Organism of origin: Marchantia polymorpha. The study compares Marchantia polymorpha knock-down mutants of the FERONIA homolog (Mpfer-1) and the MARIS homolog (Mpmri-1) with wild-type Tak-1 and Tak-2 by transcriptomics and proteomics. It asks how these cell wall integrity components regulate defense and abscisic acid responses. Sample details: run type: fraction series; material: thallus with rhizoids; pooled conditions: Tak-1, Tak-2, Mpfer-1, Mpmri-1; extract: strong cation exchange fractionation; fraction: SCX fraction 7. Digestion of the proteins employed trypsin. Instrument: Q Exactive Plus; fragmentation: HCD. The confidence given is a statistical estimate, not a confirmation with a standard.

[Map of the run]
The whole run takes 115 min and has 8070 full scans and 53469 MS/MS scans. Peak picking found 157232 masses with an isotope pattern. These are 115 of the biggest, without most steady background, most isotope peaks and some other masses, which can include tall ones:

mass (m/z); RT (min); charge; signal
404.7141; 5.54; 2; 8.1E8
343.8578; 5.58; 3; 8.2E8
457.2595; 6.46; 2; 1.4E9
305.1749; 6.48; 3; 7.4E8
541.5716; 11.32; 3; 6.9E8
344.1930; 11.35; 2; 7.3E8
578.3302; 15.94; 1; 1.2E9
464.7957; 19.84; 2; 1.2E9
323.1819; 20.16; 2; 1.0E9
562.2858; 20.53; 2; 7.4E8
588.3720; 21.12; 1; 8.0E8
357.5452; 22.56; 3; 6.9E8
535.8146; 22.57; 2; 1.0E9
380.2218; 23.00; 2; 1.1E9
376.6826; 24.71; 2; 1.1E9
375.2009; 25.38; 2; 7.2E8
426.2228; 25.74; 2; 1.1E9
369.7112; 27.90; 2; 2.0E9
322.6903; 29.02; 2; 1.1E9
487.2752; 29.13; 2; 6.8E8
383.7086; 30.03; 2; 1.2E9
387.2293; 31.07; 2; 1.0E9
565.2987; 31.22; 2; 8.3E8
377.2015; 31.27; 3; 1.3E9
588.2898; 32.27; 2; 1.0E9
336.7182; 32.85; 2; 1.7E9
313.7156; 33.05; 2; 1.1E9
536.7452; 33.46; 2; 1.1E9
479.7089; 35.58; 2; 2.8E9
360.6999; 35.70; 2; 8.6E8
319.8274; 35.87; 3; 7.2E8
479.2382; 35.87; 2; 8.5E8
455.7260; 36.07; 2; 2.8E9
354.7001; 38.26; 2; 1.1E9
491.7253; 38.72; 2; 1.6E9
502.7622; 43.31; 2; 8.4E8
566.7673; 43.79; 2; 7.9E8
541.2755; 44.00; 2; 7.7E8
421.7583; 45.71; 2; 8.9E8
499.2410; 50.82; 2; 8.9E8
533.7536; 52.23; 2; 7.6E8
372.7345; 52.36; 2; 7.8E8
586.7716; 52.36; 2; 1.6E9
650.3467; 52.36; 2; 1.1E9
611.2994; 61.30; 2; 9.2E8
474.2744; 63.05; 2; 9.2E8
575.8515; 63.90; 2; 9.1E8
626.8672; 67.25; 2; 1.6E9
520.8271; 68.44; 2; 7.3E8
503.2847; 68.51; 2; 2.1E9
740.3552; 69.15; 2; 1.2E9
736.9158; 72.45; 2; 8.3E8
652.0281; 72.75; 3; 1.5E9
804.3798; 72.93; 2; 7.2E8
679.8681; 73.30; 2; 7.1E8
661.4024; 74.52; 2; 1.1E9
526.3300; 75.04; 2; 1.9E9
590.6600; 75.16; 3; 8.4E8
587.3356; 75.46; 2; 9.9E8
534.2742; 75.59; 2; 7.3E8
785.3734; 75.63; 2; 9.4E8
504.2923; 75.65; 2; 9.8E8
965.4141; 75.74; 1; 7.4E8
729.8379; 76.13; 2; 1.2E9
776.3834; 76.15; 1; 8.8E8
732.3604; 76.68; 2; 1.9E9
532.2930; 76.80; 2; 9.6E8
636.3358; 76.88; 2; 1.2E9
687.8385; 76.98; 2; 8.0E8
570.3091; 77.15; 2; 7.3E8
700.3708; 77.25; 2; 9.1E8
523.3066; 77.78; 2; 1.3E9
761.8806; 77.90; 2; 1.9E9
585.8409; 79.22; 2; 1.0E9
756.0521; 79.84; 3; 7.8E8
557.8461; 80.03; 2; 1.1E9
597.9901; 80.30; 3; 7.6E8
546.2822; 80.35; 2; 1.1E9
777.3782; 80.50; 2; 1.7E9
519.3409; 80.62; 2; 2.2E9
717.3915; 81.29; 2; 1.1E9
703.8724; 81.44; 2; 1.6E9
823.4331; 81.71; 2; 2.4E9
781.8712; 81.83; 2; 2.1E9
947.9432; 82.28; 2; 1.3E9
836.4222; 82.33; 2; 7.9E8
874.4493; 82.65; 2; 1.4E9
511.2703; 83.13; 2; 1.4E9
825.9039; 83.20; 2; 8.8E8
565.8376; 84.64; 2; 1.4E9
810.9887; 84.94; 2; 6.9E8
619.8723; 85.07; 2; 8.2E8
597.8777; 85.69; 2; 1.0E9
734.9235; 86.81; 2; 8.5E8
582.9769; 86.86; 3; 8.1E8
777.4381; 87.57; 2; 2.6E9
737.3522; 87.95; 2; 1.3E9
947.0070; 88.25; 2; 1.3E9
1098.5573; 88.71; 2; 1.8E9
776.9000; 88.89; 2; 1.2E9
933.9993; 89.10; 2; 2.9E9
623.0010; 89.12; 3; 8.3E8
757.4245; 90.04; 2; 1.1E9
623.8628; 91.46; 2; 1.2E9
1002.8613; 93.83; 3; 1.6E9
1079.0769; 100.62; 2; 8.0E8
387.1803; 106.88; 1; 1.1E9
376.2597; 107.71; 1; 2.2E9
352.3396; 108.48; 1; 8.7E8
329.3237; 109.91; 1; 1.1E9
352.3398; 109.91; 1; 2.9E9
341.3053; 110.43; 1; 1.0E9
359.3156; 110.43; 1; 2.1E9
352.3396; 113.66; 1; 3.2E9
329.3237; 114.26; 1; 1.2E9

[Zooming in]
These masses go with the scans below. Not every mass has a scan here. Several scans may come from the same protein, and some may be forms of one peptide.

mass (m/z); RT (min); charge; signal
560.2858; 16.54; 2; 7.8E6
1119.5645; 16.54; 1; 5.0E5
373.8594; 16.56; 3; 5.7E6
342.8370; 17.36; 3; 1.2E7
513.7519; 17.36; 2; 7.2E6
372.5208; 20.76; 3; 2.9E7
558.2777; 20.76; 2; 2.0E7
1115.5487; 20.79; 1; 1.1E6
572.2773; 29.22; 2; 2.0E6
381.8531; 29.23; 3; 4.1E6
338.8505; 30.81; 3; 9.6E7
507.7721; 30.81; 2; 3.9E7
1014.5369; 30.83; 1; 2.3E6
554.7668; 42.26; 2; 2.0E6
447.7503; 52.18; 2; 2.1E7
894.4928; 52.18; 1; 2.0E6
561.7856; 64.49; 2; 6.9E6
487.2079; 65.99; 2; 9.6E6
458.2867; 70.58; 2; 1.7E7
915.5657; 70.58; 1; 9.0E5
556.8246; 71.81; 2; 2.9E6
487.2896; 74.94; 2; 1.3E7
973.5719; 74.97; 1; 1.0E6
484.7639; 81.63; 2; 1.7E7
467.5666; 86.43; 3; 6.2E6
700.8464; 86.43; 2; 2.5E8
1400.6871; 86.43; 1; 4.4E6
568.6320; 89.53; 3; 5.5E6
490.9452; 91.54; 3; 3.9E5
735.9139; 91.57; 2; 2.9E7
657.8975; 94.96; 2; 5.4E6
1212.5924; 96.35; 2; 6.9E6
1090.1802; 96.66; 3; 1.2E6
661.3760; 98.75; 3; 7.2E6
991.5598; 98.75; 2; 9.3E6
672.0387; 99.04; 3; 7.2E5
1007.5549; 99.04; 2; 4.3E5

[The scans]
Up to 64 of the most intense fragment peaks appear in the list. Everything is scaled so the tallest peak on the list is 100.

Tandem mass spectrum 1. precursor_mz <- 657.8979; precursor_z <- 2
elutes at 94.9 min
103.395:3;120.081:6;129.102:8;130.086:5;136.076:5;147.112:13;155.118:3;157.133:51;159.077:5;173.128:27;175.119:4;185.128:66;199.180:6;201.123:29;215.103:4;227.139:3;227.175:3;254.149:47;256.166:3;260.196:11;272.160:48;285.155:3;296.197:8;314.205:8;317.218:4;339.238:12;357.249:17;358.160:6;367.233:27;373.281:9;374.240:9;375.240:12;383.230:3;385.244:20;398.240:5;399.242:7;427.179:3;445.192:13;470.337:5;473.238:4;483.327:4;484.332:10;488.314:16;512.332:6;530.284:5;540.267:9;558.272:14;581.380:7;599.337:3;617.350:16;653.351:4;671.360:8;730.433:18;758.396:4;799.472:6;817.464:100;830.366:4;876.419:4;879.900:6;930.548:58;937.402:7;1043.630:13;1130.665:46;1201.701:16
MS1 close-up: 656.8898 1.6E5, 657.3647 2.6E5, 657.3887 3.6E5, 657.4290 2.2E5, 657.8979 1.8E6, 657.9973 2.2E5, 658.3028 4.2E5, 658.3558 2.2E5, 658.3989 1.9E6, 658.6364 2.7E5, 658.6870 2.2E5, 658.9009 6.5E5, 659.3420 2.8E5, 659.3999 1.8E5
Peak identities:
* 129.10 = y1-H2O+
* 130.09 = y1-NH3+
* 147.11 = y1+
* 157.13 = a2+
* 159.08 = internal AS
* 173.13 = internal SL-CO
* 185.13 = b2+
* 199.18 = internal LI-CO
* 201.12 = internal SL
* 227.18 = internal LI
* 254.15 = b3-H2O+
* 260.20 = y2+
* 272.16 = b3+
* 296.20 = internal SLI-H2O
* 314.21 = internal SLI
* 357.25 = a4+
* 358.16 = internal LED
* 367.23 = b4-H2O+
* 373.28 = y3+
* 385.24 = b4+
* 445.19 = internal SLED
* 599.34 = y5-H2O+
* 617.35 = y5+
* 730.43 = y6+
* 817.46 = y7+
* 930.55 = y8+
* 1043.63 = y9+
* 1130.67 = y10+
* 1201.70 = y11+
Match: IASLISLEDILK
Confidence in the match: almost certain, 99%
From: Kinesin motor domain-containing protein (AXG93_3242s1210, A0A176WHD9)

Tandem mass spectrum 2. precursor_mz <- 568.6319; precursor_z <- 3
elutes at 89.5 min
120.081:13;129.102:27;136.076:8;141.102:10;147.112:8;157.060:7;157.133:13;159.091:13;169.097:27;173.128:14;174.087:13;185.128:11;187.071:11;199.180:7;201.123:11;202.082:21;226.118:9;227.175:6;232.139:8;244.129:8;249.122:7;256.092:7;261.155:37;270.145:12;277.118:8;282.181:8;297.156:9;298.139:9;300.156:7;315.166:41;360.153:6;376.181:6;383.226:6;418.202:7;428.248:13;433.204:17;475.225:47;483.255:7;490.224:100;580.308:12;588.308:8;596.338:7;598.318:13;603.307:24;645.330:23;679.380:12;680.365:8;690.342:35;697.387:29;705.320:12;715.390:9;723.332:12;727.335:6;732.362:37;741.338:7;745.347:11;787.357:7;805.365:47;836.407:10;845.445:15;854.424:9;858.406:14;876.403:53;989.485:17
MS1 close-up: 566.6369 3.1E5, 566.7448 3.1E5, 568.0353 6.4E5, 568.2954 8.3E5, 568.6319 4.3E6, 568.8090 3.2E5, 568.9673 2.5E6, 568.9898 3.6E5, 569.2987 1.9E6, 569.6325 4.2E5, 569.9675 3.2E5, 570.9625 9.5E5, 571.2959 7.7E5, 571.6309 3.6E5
Peak identities:
* 129.10 = y1-H2O+
* 147.11 = y1+
* 157.13 = internal LA-CO
* 173.13 = internal SL-CO
* 174.09 = a2+
* 185.13 = internal LA
* 187.07 = internal AD
* 199.18 = internal LL-CO
* 201.12 = internal SL
* 202.08 = b2+
* 227.18 = internal LL
* 244.13 = y2-NH3+
* 261.16 = y2+
* 297.16 = b3-H2O+
* 298.14 = b3-NH3+
* 300.16 = internal LAD
* 315.17 = b3+
* 376.18 = y3+
* 428.25 = b4+
* 433.20 = y4+
* 490.22 = y5+
* 598.32 = b6-H2O+
* 603.31 = y6+
* 690.34 = y7+
* 697.39 = b7-H2O+
* 715.39 = b7+
* 787.36 = y8-H2O+
* 805.37 = y8+
* 876.40 = y9+
* 989.49 = y10+
Match: NSLLTSVLADSLGGDNK
Confidence in the match: almost certain, 99%
From: Kinesin motor domain-containing protein (AXG93_3242s1210, A0A176WHD9)

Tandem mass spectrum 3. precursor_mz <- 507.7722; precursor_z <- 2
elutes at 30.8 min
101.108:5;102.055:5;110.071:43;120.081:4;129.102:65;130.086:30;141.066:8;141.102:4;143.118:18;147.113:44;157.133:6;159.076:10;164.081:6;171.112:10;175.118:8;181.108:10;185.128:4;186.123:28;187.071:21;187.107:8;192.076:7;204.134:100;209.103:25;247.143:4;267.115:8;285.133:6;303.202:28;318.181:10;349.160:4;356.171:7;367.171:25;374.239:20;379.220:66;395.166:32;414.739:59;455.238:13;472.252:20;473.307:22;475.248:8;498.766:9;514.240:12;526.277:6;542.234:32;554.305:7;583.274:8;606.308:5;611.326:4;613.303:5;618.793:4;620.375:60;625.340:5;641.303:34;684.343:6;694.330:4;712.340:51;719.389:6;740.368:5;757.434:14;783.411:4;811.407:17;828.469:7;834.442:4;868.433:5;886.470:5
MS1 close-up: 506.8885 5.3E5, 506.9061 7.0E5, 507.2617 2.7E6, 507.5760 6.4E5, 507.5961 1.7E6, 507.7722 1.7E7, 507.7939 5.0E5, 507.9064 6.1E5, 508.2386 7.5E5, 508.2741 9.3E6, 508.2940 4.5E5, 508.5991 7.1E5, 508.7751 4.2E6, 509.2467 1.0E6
Peak identities:
* 101.11 = Imm-K
* 110.07 = Imm-H
* 120.08 = Imm-F
* 129.10 = y1-H2O+
* 130.09 = y1-NH3+
* 143.12 = internal VA-CO
* 147.11 = y1+
* 159.08 = a2+
* 171.11 = internal VA
* 181.11 = internal AH-CO
* 186.12 = y2-H2O+
* 187.07 = b2+
* 187.11 = y2-NH3+
* 204.13 = y2+
* 209.10 = internal AH
* 247.14 = internal FV
* 285.13 = internal HF
* 303.20 = y3+
* 318.18 = internal FVA
* 356.17 = internal AHF
* 367.17 = a4+
* 374.24 = y4+
* 379.22 = y7++
* 395.17 = b4+
* 414.74 = y8++
* 455.24 = internal AHFV
* 472.25 = y9++
* 473.31 = y5+
* 498.77 = p-H2O++
* 514.24 = a5+
* 542.23 = b5+
* 613.30 = a6+
* 620.38 = y6+
* 641.30 = b6+
* 684.34 = a7+
* 694.33 = b7-H2O+
* 712.34 = b7+
* 757.43 = y7+
* 783.41 = a8+
* 811.41 = b8+
* 828.47 = y8+
* 868.43 = b9+
Match: ADAHFVAVGK
Confidence in the match: almost certain, 99%
From: FAD/NAD(P)-binding domain-containing protein (Mp_3g24240, A0AAF6B495)

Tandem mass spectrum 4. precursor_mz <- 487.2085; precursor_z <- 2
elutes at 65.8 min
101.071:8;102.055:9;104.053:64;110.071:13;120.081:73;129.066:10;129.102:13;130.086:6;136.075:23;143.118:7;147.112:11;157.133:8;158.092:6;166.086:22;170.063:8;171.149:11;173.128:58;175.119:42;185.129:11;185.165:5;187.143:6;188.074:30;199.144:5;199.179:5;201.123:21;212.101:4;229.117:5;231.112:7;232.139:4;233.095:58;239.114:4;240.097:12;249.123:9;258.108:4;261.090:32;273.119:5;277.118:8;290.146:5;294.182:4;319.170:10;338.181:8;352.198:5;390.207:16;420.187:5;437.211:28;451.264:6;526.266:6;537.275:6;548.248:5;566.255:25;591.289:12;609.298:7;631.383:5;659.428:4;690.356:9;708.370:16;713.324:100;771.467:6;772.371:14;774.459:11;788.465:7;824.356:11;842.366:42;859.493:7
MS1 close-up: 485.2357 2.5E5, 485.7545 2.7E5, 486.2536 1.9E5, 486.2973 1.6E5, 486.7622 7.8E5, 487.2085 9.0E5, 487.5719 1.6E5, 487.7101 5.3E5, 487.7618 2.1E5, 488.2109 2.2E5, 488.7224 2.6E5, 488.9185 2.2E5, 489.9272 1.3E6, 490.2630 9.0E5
Peak identities:
* 102.06 = Imm-E
* 104.05 = Imm-M
* 120.08 = Imm-F
* 158.09 = y1-NH3+
* 175.12 = y1+
* 233.10 = a2+
* 249.12 = internal EF-CO
* 261.09 = b2+
* 273.12 = y2-NH3+
* 277.12 = internal EF
* 290.15 = y2+
* 420.19 = y3-NH3+
* 437.21 = y3+
* 548.25 = y4-H2O+
* 566.26 = y4+
* 713.32 = y5+
* 824.36 = y6-H2O+
* 842.37 = y6+
Match: MEFEFDR
Confidence in the match: almost certain, 99%
From: Kinesin motor domain-containing protein (AXG93_3242s1210, A0A176WHD9)

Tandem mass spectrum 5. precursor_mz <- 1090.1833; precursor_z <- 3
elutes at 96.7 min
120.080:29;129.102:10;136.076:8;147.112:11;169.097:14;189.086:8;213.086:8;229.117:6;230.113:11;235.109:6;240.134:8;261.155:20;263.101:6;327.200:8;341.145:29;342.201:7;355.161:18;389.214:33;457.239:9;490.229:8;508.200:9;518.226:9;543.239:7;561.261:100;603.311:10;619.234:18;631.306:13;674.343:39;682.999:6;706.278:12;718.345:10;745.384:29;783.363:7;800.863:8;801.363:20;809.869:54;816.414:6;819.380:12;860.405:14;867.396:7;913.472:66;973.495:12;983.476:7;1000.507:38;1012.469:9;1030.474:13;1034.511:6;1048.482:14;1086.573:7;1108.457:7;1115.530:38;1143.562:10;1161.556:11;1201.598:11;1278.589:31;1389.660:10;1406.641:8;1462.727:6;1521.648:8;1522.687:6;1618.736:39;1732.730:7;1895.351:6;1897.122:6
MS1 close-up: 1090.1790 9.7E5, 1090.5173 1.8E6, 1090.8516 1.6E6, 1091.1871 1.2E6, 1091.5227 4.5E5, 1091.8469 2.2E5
Peak identities:
* 120.08 = Imm-F
* 129.10 = y1-H2O+
* 136.08 = Imm-Y
* 147.11 = y1+
* 169.10 = internal PA
* 189.09 = b2+
* 213.09 = internal PD
* 229.12 = internal LD
* 230.11 = internal SAA
* 235.11 = internal DF-CO
* 240.13 = internal PAA
* 261.16 = y2+
* 263.10 = internal DF
* 341.15 = internal PDQ
* 342.20 = internal LLD
* 355.16 = internal PAGE
* 389.21 = y4+
* 457.24 = y10++
* 490.23 = internal LDFN
* 518.23 = internal PAGEY
* 543.24 = b6+
* 561.26 = y6+
* 619.23 = internal PDQYD
* 631.31 = internal PAGEYL
* 674.34 = y7+
* 745.38 = y8+
* 800.86 = y16-H2O++
* 809.87 = y16++
* 816.41 = y9+
* 819.38 = b8+
* 913.47 = y10+
* 983.48 = y11-NH3+
* 1000.51 = y11+
* 1030.47 = b11-H2O+
* 1048.48 = b11+
* 1115.53 = y12+
* 1143.56 = b12-H2O+
* 1278.59 = y13+
* 1406.64 = y14+
* 1618.74 = y16+
Match: STPAGEYLSAALLDFNPDQYDSPAAIGDGANK
Confidence in the match: almost certain, 99%
From: Kinesin motor domain-containing protein (AXG93_3242s1210, A0A176WHD9)

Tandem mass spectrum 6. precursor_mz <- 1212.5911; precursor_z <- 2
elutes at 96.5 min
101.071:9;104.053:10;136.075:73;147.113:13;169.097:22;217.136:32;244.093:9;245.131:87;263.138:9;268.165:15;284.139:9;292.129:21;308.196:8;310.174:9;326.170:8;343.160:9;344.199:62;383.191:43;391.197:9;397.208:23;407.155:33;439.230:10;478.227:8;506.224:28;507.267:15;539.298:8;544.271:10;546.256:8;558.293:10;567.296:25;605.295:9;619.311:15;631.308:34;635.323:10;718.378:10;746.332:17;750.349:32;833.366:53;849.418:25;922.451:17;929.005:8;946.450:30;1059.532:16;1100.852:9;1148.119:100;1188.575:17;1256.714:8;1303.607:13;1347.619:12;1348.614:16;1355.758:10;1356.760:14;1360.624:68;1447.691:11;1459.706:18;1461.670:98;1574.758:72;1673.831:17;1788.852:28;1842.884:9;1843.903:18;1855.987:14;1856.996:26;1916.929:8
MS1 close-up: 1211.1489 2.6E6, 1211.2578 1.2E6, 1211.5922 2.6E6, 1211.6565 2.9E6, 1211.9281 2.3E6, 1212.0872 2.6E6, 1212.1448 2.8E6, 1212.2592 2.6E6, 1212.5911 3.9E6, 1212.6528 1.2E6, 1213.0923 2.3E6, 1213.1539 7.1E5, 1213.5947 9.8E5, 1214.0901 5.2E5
Peak identities: no assignments
Match: none found

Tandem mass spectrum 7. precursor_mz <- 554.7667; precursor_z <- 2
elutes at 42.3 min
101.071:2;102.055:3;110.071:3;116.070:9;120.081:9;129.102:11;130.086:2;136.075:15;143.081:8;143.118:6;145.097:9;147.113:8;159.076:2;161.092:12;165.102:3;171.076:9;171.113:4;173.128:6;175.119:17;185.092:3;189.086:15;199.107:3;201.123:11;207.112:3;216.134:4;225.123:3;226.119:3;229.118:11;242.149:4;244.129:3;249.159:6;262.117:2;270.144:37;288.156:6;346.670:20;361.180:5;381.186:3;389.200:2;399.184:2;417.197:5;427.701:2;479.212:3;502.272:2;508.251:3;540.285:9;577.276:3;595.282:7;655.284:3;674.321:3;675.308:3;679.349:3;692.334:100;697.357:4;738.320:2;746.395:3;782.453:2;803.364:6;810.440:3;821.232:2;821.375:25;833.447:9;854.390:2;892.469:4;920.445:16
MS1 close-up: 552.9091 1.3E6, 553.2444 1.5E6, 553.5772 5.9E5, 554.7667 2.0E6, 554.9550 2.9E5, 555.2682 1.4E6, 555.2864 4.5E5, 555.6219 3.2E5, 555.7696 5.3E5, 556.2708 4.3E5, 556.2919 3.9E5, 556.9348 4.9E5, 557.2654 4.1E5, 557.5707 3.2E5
Peak identities:
* 102.06 = Imm-E
* 120.08 = Imm-F
* 161.09 = a2+
* 171.08 = b2-H2O+
* 173.13 = internal TV-CO
* 175.12 = y1+
* 185.09 = internal PS
* 189.09 = b2+
* 201.12 = internal TV
* 229.12 = internal VE
* 270.14 = b3-H2O+
* 288.16 = b3+
* 346.67 = y6++
* 361.18 = y3+
* 389.20 = a4+
* 399.18 = b4-H2O+
* 417.20 = b4+
* 508.25 = y4+
* 577.28 = y5-H2O+
* 595.28 = y5+
* 674.32 = y6-H2O+
* 675.31 = y6-NH3+
* 692.33 = y6+
* 803.36 = y7-H2O+
* 821.38 = y7+
* 920.45 = y8+
Match: STVEPSFADR
Confidence in the match: almost certain, 99%
From: FAD/NAD(P)-binding domain-containing protein (Mp_3g24240, A0AAF6B495)

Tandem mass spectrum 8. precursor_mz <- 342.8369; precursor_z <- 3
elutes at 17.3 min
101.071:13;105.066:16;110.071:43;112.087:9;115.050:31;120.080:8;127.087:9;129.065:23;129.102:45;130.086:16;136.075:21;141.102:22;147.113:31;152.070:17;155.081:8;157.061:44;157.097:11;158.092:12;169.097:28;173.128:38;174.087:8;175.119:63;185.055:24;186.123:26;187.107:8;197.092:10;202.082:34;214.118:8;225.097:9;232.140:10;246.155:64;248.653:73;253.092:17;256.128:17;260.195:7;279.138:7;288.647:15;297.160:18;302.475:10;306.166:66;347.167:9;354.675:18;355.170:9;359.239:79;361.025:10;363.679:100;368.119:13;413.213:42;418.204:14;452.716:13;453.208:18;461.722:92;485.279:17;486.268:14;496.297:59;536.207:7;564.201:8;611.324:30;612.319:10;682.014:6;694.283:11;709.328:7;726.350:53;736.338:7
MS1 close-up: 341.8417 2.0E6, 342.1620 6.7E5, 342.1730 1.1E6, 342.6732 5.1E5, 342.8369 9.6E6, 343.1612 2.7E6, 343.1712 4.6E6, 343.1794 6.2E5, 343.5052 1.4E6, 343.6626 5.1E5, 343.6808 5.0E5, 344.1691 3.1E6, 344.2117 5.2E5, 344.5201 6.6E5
Peak identities:
* 110.07 = Imm-H
* 112.09 = Imm-R-NH3
* 158.09 = y1-NH3+
* 174.09 = a2+
* 175.12 = y1+
* 185.06 = b2-NH3+
* 186.12 = internal NV-CO
* 202.08 = b2+
* 214.12 = internal NV
* 225.10 = internal DH-CO
* 246.16 = y2+
* 248.65 = y4++
* 253.09 = internal DH
* 297.16 = y5-H2O++
* 306.17 = y5++
* 354.68 = y6-H2O++
* 359.24 = y3+
* 363.68 = y6++
* 368.12 = internal DDH
* 413.21 = y7++
* 461.72 = y8-NH3++
* 496.30 = y4+
* 611.32 = y5+
* 709.33 = y6-NH3+
* 726.35 = y6+
Match: SNVDDHLAR
Confidence in the match: almost certain, 99%
From: Kinesin motor domain-containing protein (AXG93_3242s1210, A0A176WHD9)

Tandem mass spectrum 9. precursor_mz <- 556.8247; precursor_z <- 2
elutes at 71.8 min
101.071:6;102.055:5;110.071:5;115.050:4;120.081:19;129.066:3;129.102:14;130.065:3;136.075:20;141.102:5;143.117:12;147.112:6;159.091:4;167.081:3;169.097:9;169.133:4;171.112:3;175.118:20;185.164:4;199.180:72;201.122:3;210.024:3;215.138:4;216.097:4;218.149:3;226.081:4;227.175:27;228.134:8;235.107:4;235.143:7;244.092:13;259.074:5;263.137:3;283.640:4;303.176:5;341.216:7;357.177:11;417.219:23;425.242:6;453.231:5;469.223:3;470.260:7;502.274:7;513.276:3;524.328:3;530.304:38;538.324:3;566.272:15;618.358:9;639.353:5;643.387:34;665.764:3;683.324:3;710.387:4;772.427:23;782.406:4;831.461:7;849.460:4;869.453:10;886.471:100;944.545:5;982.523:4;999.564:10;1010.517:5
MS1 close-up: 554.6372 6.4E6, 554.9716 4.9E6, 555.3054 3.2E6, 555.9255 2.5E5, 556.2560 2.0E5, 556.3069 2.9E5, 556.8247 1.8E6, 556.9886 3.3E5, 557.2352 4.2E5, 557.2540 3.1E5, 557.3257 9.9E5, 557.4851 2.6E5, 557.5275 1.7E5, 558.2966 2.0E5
Peak identities:
* 101.07 = Imm-Q
* 102.06 = Imm-E
* 175.12 = y1+
* 199.18 = a2+
* 216.10 = internal NE-CO
* 226.08 = internal NE-H2O
* 227.18 = b2+
* 228.13 = internal LN
* 244.09 = internal NE
* 303.18 = y2+
* 341.22 = b3+
* 357.18 = internal LNE
* 417.22 = y3+
* 453.23 = b4-NH3+
* 470.26 = b4+
* 513.28 = y4-NH3+
* 530.30 = y4+
* 643.39 = y5+
* 772.43 = y6+
* 869.45 = y7-NH3+
* 886.47 = y7+
* 982.52 = y8-NH3+
* 999.56 = y8+
Match: LLNELLNQR
Confidence in the match: almost certain, 99%
From: Kinesin motor domain-containing protein (AXG93_3242s1210, A0A176WHD9)

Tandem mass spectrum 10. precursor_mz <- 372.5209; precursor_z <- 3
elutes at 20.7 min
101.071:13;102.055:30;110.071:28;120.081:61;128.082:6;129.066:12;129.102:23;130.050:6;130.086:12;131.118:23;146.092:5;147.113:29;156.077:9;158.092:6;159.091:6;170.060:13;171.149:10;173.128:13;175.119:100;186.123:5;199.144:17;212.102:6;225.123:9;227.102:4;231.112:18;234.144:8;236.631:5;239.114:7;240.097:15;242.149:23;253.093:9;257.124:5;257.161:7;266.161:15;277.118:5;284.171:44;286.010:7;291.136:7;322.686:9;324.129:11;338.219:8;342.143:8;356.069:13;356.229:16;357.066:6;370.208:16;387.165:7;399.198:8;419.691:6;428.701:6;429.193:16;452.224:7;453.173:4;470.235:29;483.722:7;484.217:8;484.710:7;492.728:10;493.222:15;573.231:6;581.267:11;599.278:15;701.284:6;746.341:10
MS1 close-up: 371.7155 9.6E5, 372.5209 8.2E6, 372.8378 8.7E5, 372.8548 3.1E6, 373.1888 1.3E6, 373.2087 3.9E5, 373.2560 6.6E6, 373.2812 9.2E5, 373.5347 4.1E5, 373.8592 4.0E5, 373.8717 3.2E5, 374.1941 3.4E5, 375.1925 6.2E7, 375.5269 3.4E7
Peak identities:
* 101.07 = Imm-Q
* 102.06 = Imm-E
* 110.07 = Imm-H
* 120.08 = Imm-F
* 129.10 = y1-H2O+
* 130.09 = y1-NH3+
* 147.11 = y1+
* 225.12 = b2-NH3+
* 242.15 = b2+
* 253.09 = internal DH
* 257.12 = internal QQ
* 266.16 = y2-H2O+
* 277.12 = internal FE
* 284.17 = y2+
* 291.14 = y5-H2O++
* 324.13 = internal ADH
* 370.21 = b3+
* 399.20 = y3+
* 428.70 = y7-H2O++
* 429.19 = y7-NH3++
* 452.22 = y4-H2O+
* 453.17 = internal EADH
* 470.24 = y4+
* 492.73 = y8-H2O++
* 493.22 = y8-NH3++
* 581.27 = y5-H2O+
* 599.28 = y5+
* 746.34 = y6+
Match: LQQFEADHK
Confidence in the match: almost certain, 99%
From: FAD/NAD(P)-binding domain-containing protein (Mp_3g24240, A0AAF6B495)

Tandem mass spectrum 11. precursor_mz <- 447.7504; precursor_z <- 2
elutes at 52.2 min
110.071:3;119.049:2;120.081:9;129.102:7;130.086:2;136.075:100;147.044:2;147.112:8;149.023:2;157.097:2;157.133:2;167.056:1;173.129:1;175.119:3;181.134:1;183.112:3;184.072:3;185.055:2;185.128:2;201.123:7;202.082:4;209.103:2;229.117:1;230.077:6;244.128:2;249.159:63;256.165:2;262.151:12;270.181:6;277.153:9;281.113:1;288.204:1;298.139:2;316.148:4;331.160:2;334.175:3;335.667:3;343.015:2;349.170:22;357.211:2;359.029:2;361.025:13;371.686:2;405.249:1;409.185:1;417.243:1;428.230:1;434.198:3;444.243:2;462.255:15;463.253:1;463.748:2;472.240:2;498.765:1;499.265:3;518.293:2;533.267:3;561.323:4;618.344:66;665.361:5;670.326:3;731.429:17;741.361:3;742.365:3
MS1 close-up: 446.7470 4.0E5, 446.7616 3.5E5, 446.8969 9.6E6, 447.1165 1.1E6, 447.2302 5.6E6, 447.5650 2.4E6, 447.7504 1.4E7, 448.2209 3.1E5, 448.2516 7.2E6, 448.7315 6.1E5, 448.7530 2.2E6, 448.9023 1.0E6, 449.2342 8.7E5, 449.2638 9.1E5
Peak identities:
* 129.10 = y1-H2O+
* 130.09 = y1-NH3+
* 136.08 = Imm-Y
* 147.11 = y1+
* 157.10 = internal GV
* 173.13 = internal LS-CO
* 183.11 = internal LS-H2O
* 201.12 = internal LS
* 244.13 = y2-H2O+
* 249.16 = a2+
* 270.18 = internal LGV
* 277.15 = b2+
* 298.14 = internal LSD-H2O
* 316.15 = internal LSD
* 331.16 = y3-H2O+
* 334.18 = b3+
* 349.17 = y3+
* 357.21 = y7-H2O++
* 444.24 = y4-H2O+
* 462.26 = y4+
* 561.32 = y5+
* 618.34 = y6+
* 731.43 = y7+
Match: YLGVLSDK
Confidence in the match: almost certain, 99%
From: Kinesin motor domain-containing protein (AXG93_3242s1210, A0A176WHD9)
Probable second peptide in the scan: NDIAAIAHVGDSR/3 at m/z 446.90, with y1+ 175.12, b2+ 230.08, y2+ 262.15, y4+ 434.20, y5+ 533.27, y6+ 670.33, y7+ 741.36

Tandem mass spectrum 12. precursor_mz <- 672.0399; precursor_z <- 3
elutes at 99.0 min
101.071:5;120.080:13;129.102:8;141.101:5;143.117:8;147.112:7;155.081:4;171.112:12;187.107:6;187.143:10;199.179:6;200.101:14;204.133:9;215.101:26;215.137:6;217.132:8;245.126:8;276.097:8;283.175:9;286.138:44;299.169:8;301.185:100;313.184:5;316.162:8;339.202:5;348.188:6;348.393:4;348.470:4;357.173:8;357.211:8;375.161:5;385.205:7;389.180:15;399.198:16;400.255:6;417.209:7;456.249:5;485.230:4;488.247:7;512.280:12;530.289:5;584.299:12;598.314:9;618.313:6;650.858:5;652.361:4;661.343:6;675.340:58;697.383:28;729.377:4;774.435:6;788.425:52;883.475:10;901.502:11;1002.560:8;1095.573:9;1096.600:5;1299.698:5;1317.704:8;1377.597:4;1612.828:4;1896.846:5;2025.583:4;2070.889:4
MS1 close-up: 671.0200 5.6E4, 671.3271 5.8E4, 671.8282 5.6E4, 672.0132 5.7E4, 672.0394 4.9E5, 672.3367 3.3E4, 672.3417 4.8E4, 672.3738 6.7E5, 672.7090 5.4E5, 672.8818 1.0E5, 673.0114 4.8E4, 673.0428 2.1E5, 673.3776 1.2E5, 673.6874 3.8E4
Peak identities:
* 101.07 = Imm-Q
* 120.08 = Imm-F
* 129.10 = y1-H2O+
* 143.12 = internal AV-CO
* 147.11 = y1+
* 155.08 = internal PG
* 171.11 = internal AV
* 187.11 = a2+
* 187.14 = internal TI-CO
* 200.10 = internal AQ
* 204.13 = y2+
* 215.10 = b2+
* 215.14 = internal TI
* 217.13 = internal PF-CO
* 245.13 = internal PF
* 276.10 = internal GW(diox)
* 283.18 = y3-H2O+
* 286.14 = b3+
* 299.17 = internal VAQ
* 301.19 = y3+
* 313.18 = internal AQL
* 316.16 = internal PFA
* 339.20 = internal QLP
* 357.17 = internal DAVA
* 357.21 = a4+
* 375.16 = internal GW(diox)V
* 385.21 = b4+
* 389.18 = internal IGW(diox)
* 400.26 = y4+
* 417.21 = internal PFAT
* 488.25 = internal IGW(diox)V
* 530.29 = internal PFATI
* 584.30 = b6+
* 618.31 = y5+
* 675.34 = y6+
* 697.38 = b7+
* 788.43 = y7+
* 901.50 = y8+
* 1002.56 = y9+
* 1095.57 = b11-H2O+
* 1299.70 = y12-H2O+
* 1317.70 = y12+
Match: VDAVAQLPFATIIGW(diox)VPGK
Confidence in the match: highly likely, 90%
From: FAD/NAD(P)-binding domain-containing protein (Mp_3g24240, A0AAF6B495)

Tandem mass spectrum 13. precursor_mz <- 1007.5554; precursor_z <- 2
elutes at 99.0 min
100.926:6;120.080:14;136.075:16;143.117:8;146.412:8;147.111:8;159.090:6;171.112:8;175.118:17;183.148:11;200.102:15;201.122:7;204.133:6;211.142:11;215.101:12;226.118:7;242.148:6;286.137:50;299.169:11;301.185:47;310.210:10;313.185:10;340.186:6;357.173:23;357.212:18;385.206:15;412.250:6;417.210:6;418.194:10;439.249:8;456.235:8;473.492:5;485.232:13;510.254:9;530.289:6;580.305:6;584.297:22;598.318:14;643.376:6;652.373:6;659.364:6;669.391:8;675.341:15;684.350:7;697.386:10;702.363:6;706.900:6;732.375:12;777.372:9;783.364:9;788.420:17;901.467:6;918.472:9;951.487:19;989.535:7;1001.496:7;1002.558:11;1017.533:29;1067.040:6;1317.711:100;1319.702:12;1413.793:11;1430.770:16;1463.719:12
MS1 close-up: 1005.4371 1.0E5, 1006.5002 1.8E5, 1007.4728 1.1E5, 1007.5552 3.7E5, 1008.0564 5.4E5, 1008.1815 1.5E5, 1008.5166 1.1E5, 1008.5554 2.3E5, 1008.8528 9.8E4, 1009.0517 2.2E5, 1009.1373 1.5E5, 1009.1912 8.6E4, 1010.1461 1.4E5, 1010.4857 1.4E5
The same neutral mass as scan 12, in a different charge state and at about the same time. The peaks in common include scan 12's b7+, y1+, y2+, y3+, y6+, y7+, y9+ and y12+.
Peak identities:
* 120.08 = Imm-F
* 143.12 = internal AV-CO
* 147.11 = y1+
* 159.09 = Imm-W
* 171.11 = internal AV
* 183.15 = internal LP-CO
* 200.10 = internal AQ
* 204.13 = y2+
* 211.14 = internal LP
* 215.10 = b2+
* 242.15 = internal QL
* 286.14 = b3+
* 299.17 = internal VAQ
* 301.19 = y3+
* 313.19 = internal AQL
* 357.17 = internal DAVA
* 357.21 = a4+
* 385.21 = b4+
* 412.25 = internal VAQL
* 417.21 = internal PFAT
* 584.30 = b6+
* 643.38 = internal PFATII
* 659.36 = y12++
* 669.39 = a7+
* 675.34 = y6+
* 697.39 = b7+
* 706.90 = y13-H2O++
* 788.42 = y7+
* 1002.56 = y9+
* 1317.71 = y12+
Match: VDAVAQLPFATIIGW(diox)VPGK
Confidence in the match: highly likely, 85%
Next best: none of these, less likely, 15%
From: FAD/NAD(P)-binding domain-containing protein (Mp_3g24240, A0AAF6B495)

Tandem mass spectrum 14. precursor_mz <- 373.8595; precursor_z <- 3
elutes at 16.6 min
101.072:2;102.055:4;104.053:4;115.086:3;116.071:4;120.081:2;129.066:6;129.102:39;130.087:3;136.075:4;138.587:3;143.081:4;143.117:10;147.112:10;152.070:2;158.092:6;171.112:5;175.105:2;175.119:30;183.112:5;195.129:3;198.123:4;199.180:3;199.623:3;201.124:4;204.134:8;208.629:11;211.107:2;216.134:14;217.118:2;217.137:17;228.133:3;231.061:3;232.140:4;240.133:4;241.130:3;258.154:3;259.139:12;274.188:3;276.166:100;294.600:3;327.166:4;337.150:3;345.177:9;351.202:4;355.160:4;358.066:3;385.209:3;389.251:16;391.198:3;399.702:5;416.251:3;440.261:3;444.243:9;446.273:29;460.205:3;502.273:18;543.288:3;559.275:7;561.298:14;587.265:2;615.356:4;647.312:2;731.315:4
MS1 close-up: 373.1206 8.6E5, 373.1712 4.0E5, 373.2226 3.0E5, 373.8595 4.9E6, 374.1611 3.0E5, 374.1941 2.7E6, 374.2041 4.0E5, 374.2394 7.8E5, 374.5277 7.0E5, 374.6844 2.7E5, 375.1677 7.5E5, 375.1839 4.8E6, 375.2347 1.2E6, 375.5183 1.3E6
Peak identities:
* 102.06 = Imm-E
* 138.59 = y2++
* 143.12 = internal GI-CO
* 158.09 = y1-NH3+
* 171.11 = internal GI
* 175.12 = y1+
* 195.13 = y3++
* 198.12 = b2-H2O+
* 216.13 = b2+
* 231.06 = internal DD
* 258.15 = y2-H2O+
* 259.14 = y2-NH3+
* 276.17 = y2+
* 327.17 = b3-H2O+
* 345.18 = b3+
* 389.25 = y3+
* 416.25 = a4+
* 444.24 = b4+
* 446.27 = y4+
* 543.29 = y5-H2O+
* 559.28 = b5+
* 561.30 = y5+
* 731.32 = b7+
Match: SKEVDDGITR
Confidence in the match: almost certain, 99%
From: Kinesin motor domain-containing protein (AXG93_3242s1210, A0A176WHD9)

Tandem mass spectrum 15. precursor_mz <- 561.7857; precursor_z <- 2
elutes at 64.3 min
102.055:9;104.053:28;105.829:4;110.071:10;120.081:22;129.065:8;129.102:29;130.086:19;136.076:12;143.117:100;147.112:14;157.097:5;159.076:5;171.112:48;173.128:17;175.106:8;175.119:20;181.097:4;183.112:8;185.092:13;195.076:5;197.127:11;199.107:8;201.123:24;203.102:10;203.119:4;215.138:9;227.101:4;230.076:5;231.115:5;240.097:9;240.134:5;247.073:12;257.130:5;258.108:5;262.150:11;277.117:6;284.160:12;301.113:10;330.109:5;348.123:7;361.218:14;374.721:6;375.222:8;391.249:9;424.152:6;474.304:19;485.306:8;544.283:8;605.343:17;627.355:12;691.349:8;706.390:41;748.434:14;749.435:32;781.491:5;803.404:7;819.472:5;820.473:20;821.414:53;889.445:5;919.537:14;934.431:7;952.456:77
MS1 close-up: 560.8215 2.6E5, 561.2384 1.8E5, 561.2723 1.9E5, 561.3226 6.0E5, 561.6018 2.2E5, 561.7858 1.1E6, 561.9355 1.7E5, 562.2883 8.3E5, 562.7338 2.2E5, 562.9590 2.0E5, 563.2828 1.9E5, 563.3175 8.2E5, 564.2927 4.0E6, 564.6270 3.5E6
Peak identities:
* 104.05 = Imm-M
* 143.12 = a2+
* 171.11 = b2+
* 175.12 = y1+
* 203.12 = internal VM-CO
* 231.12 = internal VM
* 247.07 = internal MD
* 262.15 = y2+
* 330.11 = internal MDT-H2O
* 348.12 = internal MDT
* 361.22 = y3+
* 474.30 = y4+
* 605.34 = y5+
* 706.39 = y6+
* 803.40 = y7-H2O+
* 821.41 = y7+
* 952.46 = y8+
Match: AVMDTMLVSR
Confidence in the match: almost certain, 99%
From: Kinesin motor domain-containing protein (AXG93_3242s1210, A0A176WHD9)

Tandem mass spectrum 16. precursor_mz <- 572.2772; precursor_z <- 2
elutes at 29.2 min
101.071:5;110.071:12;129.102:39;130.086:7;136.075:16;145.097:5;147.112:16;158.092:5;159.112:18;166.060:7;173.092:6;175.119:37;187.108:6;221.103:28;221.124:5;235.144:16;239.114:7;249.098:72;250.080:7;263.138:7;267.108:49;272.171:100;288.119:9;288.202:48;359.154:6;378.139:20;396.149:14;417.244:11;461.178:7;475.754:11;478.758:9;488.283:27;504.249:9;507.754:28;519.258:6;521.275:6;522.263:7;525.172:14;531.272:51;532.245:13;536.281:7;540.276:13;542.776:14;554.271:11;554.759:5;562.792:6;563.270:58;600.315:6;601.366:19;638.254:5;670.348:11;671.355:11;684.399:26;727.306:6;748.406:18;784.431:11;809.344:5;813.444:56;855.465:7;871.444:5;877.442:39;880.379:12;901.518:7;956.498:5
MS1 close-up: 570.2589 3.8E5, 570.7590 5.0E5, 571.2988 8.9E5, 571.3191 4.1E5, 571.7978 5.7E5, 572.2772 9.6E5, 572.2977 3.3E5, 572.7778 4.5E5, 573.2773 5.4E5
Peak identities:
* 110.07 = Imm-H
* 158.09 = y1-NH3+
* 175.12 = y1+
* 239.11 = a2+
* 249.10 = b2-H2O+
* 267.11 = b2+
* 288.20 = y2+
* 378.14 = b3-H2O+
* 396.15 = b3+
* 417.24 = y3+
* 475.75 = y8-CH4SO++
* 488.28 = y4+
* 507.75 = y8++
* 525.17 = b4-H2O+
* 540.28 = p-CH4SO++
* 563.27 = p-H2O++
* 601.37 = y5+
* 638.25 = b5-H2O+
* 684.40 = y6-CH4SO+
* 727.31 = b6+
* 748.41 = y6+
* 813.44 = y7-CH4SO+
* 877.44 = y7+
Match: EHEM(ox)LAEIR
Confidence in the match: almost certain, 99%
From: Kinesin motor domain-containing protein (AXG93_3242s1210, A0A176WHD9)

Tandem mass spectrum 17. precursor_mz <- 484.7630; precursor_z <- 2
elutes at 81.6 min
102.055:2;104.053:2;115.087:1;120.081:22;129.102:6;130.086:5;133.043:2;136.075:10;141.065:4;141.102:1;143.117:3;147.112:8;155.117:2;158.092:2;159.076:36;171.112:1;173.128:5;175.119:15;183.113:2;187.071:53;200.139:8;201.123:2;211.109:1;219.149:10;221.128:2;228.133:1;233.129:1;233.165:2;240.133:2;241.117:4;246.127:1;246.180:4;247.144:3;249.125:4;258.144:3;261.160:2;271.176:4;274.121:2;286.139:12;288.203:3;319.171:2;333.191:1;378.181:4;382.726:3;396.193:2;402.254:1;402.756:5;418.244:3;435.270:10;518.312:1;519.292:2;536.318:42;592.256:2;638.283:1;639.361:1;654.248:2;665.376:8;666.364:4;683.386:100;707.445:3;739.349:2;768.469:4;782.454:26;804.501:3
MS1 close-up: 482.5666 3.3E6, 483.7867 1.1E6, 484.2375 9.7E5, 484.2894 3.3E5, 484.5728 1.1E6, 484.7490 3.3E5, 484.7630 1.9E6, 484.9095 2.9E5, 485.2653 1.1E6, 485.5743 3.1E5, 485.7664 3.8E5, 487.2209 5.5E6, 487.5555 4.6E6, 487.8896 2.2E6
Peak identities:
* 120.08 = Imm-F
* 143.12 = internal AV-CO
* 158.09 = y1-NH3+
* 159.08 = a2+
* 171.11 = internal AV
* 175.12 = y1+
* 187.07 = b2+
* 219.15 = internal VF-CO
* 221.13 = internal FT-CO
* 233.17 = internal FI-CO
* 247.14 = internal VF
* 249.13 = internal FT
* 258.14 = a3+
* 261.16 = internal FI
* 271.18 = y2-NH3+
* 286.14 = b3+
* 288.20 = y2+
* 333.19 = y5-H2O++
* 378.18 = internal FTF-H2O
* 382.73 = y6-H2O++
* 396.19 = internal FTF
* 418.24 = y3-NH3+
* 435.27 = y3+
* 518.31 = y4-H2O+
* 519.29 = y4-NH3+
* 536.32 = y4+
* 665.38 = y5-H2O+
* 666.36 = y5-NH3+
* 683.39 = y5+
* 782.45 = y6+
Match: DAVFTFIR
Confidence in the match: almost certain, 99%
From: Kinesin motor domain-containing protein (AXG93_3242s1210, A0A176WHD9)

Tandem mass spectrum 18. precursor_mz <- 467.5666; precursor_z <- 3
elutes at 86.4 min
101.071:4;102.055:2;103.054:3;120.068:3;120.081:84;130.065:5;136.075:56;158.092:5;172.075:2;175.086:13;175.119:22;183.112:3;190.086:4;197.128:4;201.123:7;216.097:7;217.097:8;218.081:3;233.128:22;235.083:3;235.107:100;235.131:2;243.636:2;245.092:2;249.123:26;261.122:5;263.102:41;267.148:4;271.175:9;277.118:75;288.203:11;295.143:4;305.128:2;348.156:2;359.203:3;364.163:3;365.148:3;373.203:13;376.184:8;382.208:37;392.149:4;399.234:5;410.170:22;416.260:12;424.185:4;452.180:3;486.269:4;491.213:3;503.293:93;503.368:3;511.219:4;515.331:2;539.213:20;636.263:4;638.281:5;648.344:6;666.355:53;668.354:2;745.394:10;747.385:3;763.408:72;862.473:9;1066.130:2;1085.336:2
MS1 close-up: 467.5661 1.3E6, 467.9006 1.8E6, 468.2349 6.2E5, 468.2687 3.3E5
Peak identities:
* 101.07 = Imm-Q
* 102.06 = Imm-E
* 120.08 = Imm-F
* 136.08 = Imm-Y
* 158.09 = y1-NH3+
* 175.12 = y1+
* 197.13 = internal VP
* 216.10 = internal SQ
* 233.13 = internal PY-CO
* 235.11 = a2+
* 243.64 = y4-NH3++
* 245.09 = b2-H2O+
* 249.12 = internal FE-CO
* 261.12 = internal PY
* 263.10 = b2+
* 267.15 = internal FF-CO
* 271.18 = y2-NH3+
* 277.12 = internal FE
* 288.20 = y2+
* 295.14 = internal FF
* 348.16 = internal PYS
* 373.20 = y6-H2O++
* 376.18 = internal FEV
* 382.21 = y6++
* 399.23 = y3-NH3+
* 410.17 = b3+
* 416.26 = y3+
* 424.19 = internal FFE
* 486.27 = y4-NH3+
* 503.29 = y4+
* 511.22 = a4+
* 539.21 = b4+
* 638.28 = b5+
* 648.34 = y5-H2O+
* 666.36 = y5+
* 745.39 = y6-H2O+
* 763.41 = y6+
* 862.47 = y7+
Match: DFFEVPYSQLR
Confidence in the match: almost certain, 99%
From: FAD/NAD(P)-binding domain-containing protein (Mp_3g24240, A0AAF6B495)

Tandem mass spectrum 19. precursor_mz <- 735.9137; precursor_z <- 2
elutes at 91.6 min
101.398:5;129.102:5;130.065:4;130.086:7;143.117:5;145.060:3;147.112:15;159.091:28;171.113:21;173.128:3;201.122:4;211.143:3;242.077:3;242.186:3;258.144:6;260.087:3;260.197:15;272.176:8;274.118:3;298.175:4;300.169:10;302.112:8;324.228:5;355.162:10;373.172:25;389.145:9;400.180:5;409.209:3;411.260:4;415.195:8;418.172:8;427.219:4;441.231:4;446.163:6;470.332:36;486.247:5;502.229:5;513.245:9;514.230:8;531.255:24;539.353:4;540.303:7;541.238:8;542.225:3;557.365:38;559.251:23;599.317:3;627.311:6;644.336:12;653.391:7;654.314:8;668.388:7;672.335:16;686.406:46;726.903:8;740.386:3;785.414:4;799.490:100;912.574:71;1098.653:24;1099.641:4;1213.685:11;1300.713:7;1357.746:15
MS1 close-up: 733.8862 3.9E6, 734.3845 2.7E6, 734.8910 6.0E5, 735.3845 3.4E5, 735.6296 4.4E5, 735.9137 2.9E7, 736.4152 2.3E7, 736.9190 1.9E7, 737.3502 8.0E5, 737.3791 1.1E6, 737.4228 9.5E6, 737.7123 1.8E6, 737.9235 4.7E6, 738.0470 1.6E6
Peak identities:
* 129.10 = y1-H2O+
* 130.09 = y1-NH3+
* 143.12 = a2+
* 145.06 = internal GS
* 147.11 = y1+
* 159.09 = Imm-W
* 171.11 = b2+
* 211.14 = internal PI
* 242.08 = internal GSD-H2O
* 242.19 = y2-H2O+
* 258.14 = b3+
* 260.09 = internal GSD
* 260.20 = y2+
* 272.18 = internal WL-CO
* 274.12 = internal DW-CO
* 298.18 = internal SPI
* 300.17 = internal WL
* 302.11 = internal DW
* 324.23 = internal PIL
* 355.16 = b4-H2O+
* 373.17 = b4+
* 389.15 = internal SDW
* 411.26 = internal SPIL
* 415.20 = internal DWL
* 427.22 = internal LESP
* 446.16 = internal GSDW
* 470.33 = y4+
* 502.23 = internal SDWL
* 531.26 = a5+
* 539.35 = y5-H2O+
* 541.24 = b5-H2O+
* 557.37 = y5+
* 559.25 = b5+
* 644.34 = a6+
* 672.34 = b6+
* 686.41 = y6+
* 726.90 = p-H2O++
* 785.41 = b7+
* 799.49 = y7+
* 912.57 = y8+
* 1098.65 = y9+
* 1213.69 = y10+
* 1300.71 = y11+
Match: LGSDWLLESPILK
Confidence in the match: almost certain, 99%
From: FAD/NAD(P)-binding domain-containing protein (Mp_3g24240, A0AAF6B495)

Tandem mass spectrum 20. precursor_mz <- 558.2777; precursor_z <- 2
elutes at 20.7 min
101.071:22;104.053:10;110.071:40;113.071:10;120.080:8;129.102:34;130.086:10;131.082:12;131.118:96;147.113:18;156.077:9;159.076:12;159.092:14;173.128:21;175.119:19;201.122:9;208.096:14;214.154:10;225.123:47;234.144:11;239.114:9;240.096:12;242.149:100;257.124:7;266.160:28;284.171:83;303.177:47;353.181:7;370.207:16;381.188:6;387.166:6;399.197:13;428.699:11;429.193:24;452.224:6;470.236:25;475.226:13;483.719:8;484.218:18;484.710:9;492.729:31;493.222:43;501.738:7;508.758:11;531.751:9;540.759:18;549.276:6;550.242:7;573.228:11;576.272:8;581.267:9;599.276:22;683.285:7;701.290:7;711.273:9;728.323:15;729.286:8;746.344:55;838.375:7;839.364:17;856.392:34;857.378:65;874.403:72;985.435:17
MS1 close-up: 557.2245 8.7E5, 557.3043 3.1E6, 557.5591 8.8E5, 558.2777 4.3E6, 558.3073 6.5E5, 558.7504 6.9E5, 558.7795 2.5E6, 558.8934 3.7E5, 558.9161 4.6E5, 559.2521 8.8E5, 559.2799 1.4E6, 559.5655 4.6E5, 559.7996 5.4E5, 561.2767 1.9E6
The same neutral mass as scan 10, at another charge and at about the same time. Recurring here: scan 10's b2+, b3+, y1+, y2+, y3+, y4+, y5+ and y6+.
Peak identities:
* 101.07 = Imm-Q
* 110.07 = Imm-H
* 120.08 = Imm-F
* 129.10 = y1-H2O+
* 130.09 = y1-NH3+
* 147.11 = y1+
* 214.15 = a2+
* 225.12 = b2-NH3+
* 242.15 = b2+
* 257.12 = internal QQ
* 266.16 = y2-H2O+
* 284.17 = y2+
* 353.18 = b3-NH3+
* 370.21 = b3+
* 381.19 = y3-H2O+
* 399.20 = y3+
* 428.70 = y7-H2O++
* 429.19 = y7-NH3++
* 452.22 = y4-H2O+
* 470.24 = y4+
* 492.73 = y8-H2O++
* 493.22 = y8-NH3++
* 501.74 = y8++
* 549.28 = p-H2O++
* 581.27 = y5-H2O+
* 599.28 = y5+
* 746.34 = y6+
* 856.39 = y7-H2O+
* 857.38 = y7-NH3+
* 874.40 = y7+
* 985.44 = y8-NH3+
Match: LQQFEADHK
Confidence in the match: almost certain, 99%
From: FAD/NAD(P)-binding domain-containing protein (Mp_3g24240, A0AAF6B495)

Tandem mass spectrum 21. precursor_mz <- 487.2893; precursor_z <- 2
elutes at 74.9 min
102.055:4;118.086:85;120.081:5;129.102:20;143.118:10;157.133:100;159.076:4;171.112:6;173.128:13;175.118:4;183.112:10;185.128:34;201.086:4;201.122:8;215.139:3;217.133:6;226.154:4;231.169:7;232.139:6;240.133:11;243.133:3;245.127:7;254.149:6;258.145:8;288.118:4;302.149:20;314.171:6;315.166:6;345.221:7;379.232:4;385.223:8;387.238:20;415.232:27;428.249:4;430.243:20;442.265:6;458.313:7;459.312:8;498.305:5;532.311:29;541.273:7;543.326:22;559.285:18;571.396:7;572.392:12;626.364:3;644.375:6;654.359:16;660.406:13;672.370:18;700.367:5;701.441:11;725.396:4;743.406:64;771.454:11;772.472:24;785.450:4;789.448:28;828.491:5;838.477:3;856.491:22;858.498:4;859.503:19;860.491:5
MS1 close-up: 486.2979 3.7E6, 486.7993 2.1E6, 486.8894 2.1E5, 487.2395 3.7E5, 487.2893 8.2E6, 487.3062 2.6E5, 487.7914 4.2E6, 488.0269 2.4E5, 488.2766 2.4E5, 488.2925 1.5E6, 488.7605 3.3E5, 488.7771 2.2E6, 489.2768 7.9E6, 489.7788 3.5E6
Peak identities:
* 102.06 = Imm-E
* 118.09 = y1+
* 120.08 = Imm-F
* 143.12 = internal GI-CO
* 157.13 = a2+
* 171.11 = internal GI
* 185.13 = b2+
* 215.14 = internal LE-CO
* 217.13 = internal PF-CO
* 226.15 = internal KP
* 231.17 = y2+
* 240.13 = internal EK-H2O
* 243.13 = internal LE
* 245.13 = internal PF
* 258.15 = internal EK
* 302.15 = internal PFG
* 314.17 = b3+
* 415.23 = internal PFGI
* 430.24 = internal KPFG
* 442.27 = b4+
* 532.31 = y5+
* 660.41 = y6+
* 725.40 = b7-H2O+
* 743.41 = b7+
* 789.45 = y7+
* 828.49 = a8+
* 838.48 = b8-H2O+
* 856.49 = b8+
Match: ALEKPFGIV
Confidence in the match: almost certain, 98%
From: FAD/NAD(P)-binding domain-containing protein (Mp_3g24240, A0AAF6B495)

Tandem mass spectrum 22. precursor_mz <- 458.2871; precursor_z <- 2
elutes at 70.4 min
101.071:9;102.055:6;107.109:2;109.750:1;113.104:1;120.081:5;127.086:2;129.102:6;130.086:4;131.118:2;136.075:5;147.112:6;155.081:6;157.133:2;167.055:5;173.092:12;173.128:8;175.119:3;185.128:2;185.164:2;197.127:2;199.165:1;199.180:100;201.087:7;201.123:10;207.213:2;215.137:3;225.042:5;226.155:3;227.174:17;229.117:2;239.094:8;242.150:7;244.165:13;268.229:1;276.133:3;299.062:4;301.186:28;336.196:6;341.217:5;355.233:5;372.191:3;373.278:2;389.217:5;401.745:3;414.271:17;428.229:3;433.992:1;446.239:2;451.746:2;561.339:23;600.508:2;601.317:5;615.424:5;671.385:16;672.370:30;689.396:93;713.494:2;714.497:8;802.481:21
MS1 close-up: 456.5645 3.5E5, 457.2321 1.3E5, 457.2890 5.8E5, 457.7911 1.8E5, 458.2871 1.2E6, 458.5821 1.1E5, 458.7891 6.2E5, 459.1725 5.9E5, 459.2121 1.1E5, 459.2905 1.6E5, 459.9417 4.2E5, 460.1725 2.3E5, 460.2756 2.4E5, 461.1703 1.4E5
Peak identities:
* 101.07 = Imm-Q
* 120.08 = Imm-F
* 127.09 = internal GP-CO
* 129.10 = y1-H2O+
* 130.09 = y1-NH3+
* 147.11 = y1+
* 155.08 = internal GP
* 199.18 = a2+
* 226.16 = y2-H2O+
* 227.17 = b2+
* 242.15 = internal IQ
* 244.17 = y2+
* 276.13 = internal QF
* 301.19 = y3+
* 355.23 = b3+
* 389.22 = internal IQF
* 401.75 = y7++
* 414.27 = y4+
* 446.24 = internal QFLG
* 561.34 = y5+
* 672.37 = y6-NH3+
* 689.40 = y6+
* 802.48 = y7+
Match: LIQFLGPK
Confidence in the match: almost certain, 99%
From: FAD/NAD(P)-binding domain-containing protein (Mp_3g24240, A0AAF6B495)

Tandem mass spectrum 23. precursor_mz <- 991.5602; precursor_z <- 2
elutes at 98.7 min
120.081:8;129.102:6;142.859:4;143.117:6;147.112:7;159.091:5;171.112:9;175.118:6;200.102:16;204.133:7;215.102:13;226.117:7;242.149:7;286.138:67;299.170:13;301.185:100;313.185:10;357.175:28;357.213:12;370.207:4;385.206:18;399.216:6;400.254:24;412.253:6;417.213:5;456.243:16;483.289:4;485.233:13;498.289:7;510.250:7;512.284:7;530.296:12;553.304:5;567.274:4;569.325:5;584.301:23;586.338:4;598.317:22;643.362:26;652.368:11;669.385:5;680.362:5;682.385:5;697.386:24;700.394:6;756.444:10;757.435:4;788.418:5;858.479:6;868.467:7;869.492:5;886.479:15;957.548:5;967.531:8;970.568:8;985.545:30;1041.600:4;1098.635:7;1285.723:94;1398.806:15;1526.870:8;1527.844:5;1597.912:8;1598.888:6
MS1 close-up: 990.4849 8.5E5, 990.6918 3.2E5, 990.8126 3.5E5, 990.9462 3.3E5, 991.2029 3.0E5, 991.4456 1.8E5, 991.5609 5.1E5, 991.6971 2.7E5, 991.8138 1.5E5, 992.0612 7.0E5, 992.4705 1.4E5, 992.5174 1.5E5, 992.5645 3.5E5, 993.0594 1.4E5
Against scan 13, the neutral mass is about 31.99 Da lighter. Recurring here: that scan's b2+, b3+, b4+, b6+, b7+, y1+, y2+ and y3+. Shifted by that mass: scan 13's y7+ to 756.44, y9+ to 970.57, y12+ to 1285.72.
Peak identities:
* 120.08 = Imm-F
* 129.10 = y1-H2O+
* 143.12 = internal AV-CO
* 147.11 = y1+
* 159.09 = Imm-W
* 171.11 = internal AV
* 200.10 = internal AQ
* 204.13 = y2+
* 215.10 = b2+
* 242.15 = internal QL
* 286.14 = b3+
* 299.17 = internal VAQ
* 301.19 = y3+
* 313.19 = internal AQL
* 357.18 = internal DAVA
* 357.21 = a4+
* 370.21 = internal AVAQ
* 385.21 = b4+
* 400.25 = y4+
* 412.25 = internal VAQL
* 417.21 = internal PFAT
* 456.24 = b5+
* 530.30 = internal PFATI
* 567.27 = b6-NH3+
* 584.30 = b6+
* 586.34 = y5+
* 669.39 = a7+
* 680.36 = b7-NH3+
* 697.39 = b7+
* 756.44 = y7+
* 970.57 = y9+
* 1041.60 = y10+
* 1285.72 = y12+
* 1398.81 = y13+
* 1526.87 = y14+
* 1597.91 = y15+
Match: VDAVAQLPFATIIGWVPGK
Confidence in the match: almost certain, 99%
From: FAD/NAD(P)-binding domain-containing protein (Mp_3g24240, A0AAF6B495)

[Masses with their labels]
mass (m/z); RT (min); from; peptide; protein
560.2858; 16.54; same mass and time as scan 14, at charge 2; SKEVDDGITR; Kinesin motor domain-containing protein (A0A176WHD9)
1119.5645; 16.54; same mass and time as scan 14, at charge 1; SKEVDDGITR; Kinesin motor domain-containing protein (A0A176WHD9)
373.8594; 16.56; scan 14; SKEVDDGITR; Kinesin motor domain-containing protein (A0A176WHD9)
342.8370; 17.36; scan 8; SNVDDHLAR; Kinesin motor domain-containing protein (A0A176WHD9)
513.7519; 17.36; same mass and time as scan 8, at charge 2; SNVDDHLAR; Kinesin motor domain-containing protein (A0A176WHD9)
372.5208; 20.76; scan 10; LQQFEADHK; FAD/NAD(P)-binding domain-containing protein (A0AAF6B495)
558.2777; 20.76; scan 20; LQQFEADHK; FAD/NAD(P)-binding domain-containing protein (A0AAF6B495)
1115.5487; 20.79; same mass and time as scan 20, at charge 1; LQQFEADHK; FAD/NAD(P)-binding domain-containing protein (A0AAF6B495)
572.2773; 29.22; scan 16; EHEM(ox)LAEIR; Kinesin motor domain-containing protein (A0A176WHD9)
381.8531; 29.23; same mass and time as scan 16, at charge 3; EHEM(ox)LAEIR; Kinesin motor domain-containing protein (A0A176WHD9)
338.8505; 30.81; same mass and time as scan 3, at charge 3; ADAHFVAVGK; FAD/NAD(P)-binding domain-containing protein (A0AAF6B495)
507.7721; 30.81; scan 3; ADAHFVAVGK; FAD/NAD(P)-binding domain-containing protein (A0AAF6B495)
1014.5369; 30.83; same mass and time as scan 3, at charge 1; ADAHFVAVGK; FAD/NAD(P)-binding domain-containing protein (A0AAF6B495)
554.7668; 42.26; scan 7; STVEPSFADR; FAD/NAD(P)-binding domain-containing protein (A0AAF6B495)
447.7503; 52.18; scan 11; YLGVLSDK; Kinesin motor domain-containing protein (A0A176WHD9)
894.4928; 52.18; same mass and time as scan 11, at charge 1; YLGVLSDK; Kinesin motor domain-containing protein (A0A176WHD9)
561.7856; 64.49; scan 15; AVMDTMLVSR; Kinesin motor domain-containing protein (A0A176WHD9)
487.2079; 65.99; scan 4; MEFEFDR; Kinesin motor domain-containing protein (A0A176WHD9)
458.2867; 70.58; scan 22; LIQFLGPK; FAD/NAD(P)-binding domain-containing protein (A0AAF6B495)
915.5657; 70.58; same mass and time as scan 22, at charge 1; LIQFLGPK; FAD/NAD(P)-binding domain-containing protein (A0AAF6B495)
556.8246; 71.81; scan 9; LLNELLNQR; Kinesin motor domain-containing protein (A0A176WHD9)
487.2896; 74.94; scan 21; ALEKPFGIV; FAD/NAD(P)-binding domain-containing protein (A0AAF6B495)
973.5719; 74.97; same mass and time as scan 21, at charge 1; ALEKPFGIV; FAD/NAD(P)-binding domain-containing protein (A0AAF6B495)
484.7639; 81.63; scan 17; DAVFTFIR; Kinesin motor domain-containing protein (A0A176WHD9)
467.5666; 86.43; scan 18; DFFEVPYSQLR; FAD/NAD(P)-binding domain-containing protein (A0AAF6B495)
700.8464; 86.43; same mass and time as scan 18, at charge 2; DFFEVPYSQLR; FAD/NAD(P)-binding domain-containing protein (A0AAF6B495)
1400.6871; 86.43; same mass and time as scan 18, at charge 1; DFFEVPYSQLR; FAD/NAD(P)-binding domain-containing protein (A0AAF6B495)
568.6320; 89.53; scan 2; NSLLTSVLADSLGGDNK; Kinesin motor domain-containing protein (A0A176WHD9)
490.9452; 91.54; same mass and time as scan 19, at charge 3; LGSDWLLESPILK; FAD/NAD(P)-binding domain-containing protein (A0AAF6B495)
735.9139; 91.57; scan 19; LGSDWLLESPILK; FAD/NAD(P)-binding domain-containing protein (A0AAF6B495)
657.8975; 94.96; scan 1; IASLISLEDILK; Kinesin motor domain-containing protein (A0A176WHD9)
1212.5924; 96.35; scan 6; unknown; -
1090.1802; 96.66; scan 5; STPAGEYLSAALLDFNPDQYDSPAAIGDGANK; Kinesin motor domain-containing protein (A0A176WHD9)
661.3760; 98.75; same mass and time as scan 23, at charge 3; VDAVAQLPFATIIGWVPGK; FAD/NAD(P)-binding domain-containing protein (A0AAF6B495)
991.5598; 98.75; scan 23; VDAVAQLPFATIIGWVPGK; FAD/NAD(P)-binding domain-containing protein (A0AAF6B495)
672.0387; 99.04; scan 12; VDAVAQLPFATIIGW(diox)VPGK; FAD/NAD(P)-binding domain-containing protein (A0AAF6B495)
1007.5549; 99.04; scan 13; VDAVAQLPFATIIGW(diox)VPGK; FAD/NAD(P)-binding domain-containing protein (A0AAF6B495)

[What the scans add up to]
- Scans 1, 2, 4, 5, 8, 9, 11, 14, 15, 16 and 17: 11 peptides of Kinesin motor domain-containing protein (AXG93_3242s1210, A0A176WHD9). These scans cover residues 126-133, 158-166, 211-217, 430-446, 534-543, 663-694, 711-727, 733-742, 805-813 and 1018-1029 of its 1271 residues.
- Scans 3, 7, 10, 12, 13, 18, 19, 20, 21, 22 and 23: 8 peptides of FAD/NAD(P)-binding domain-containing protein (Mp_3g24240, A0AAF6B495). These scans cover residues 37-57, 115-123, 165-172, 214-223, 225-237, 306-314 and 319-337 of its 357 residues.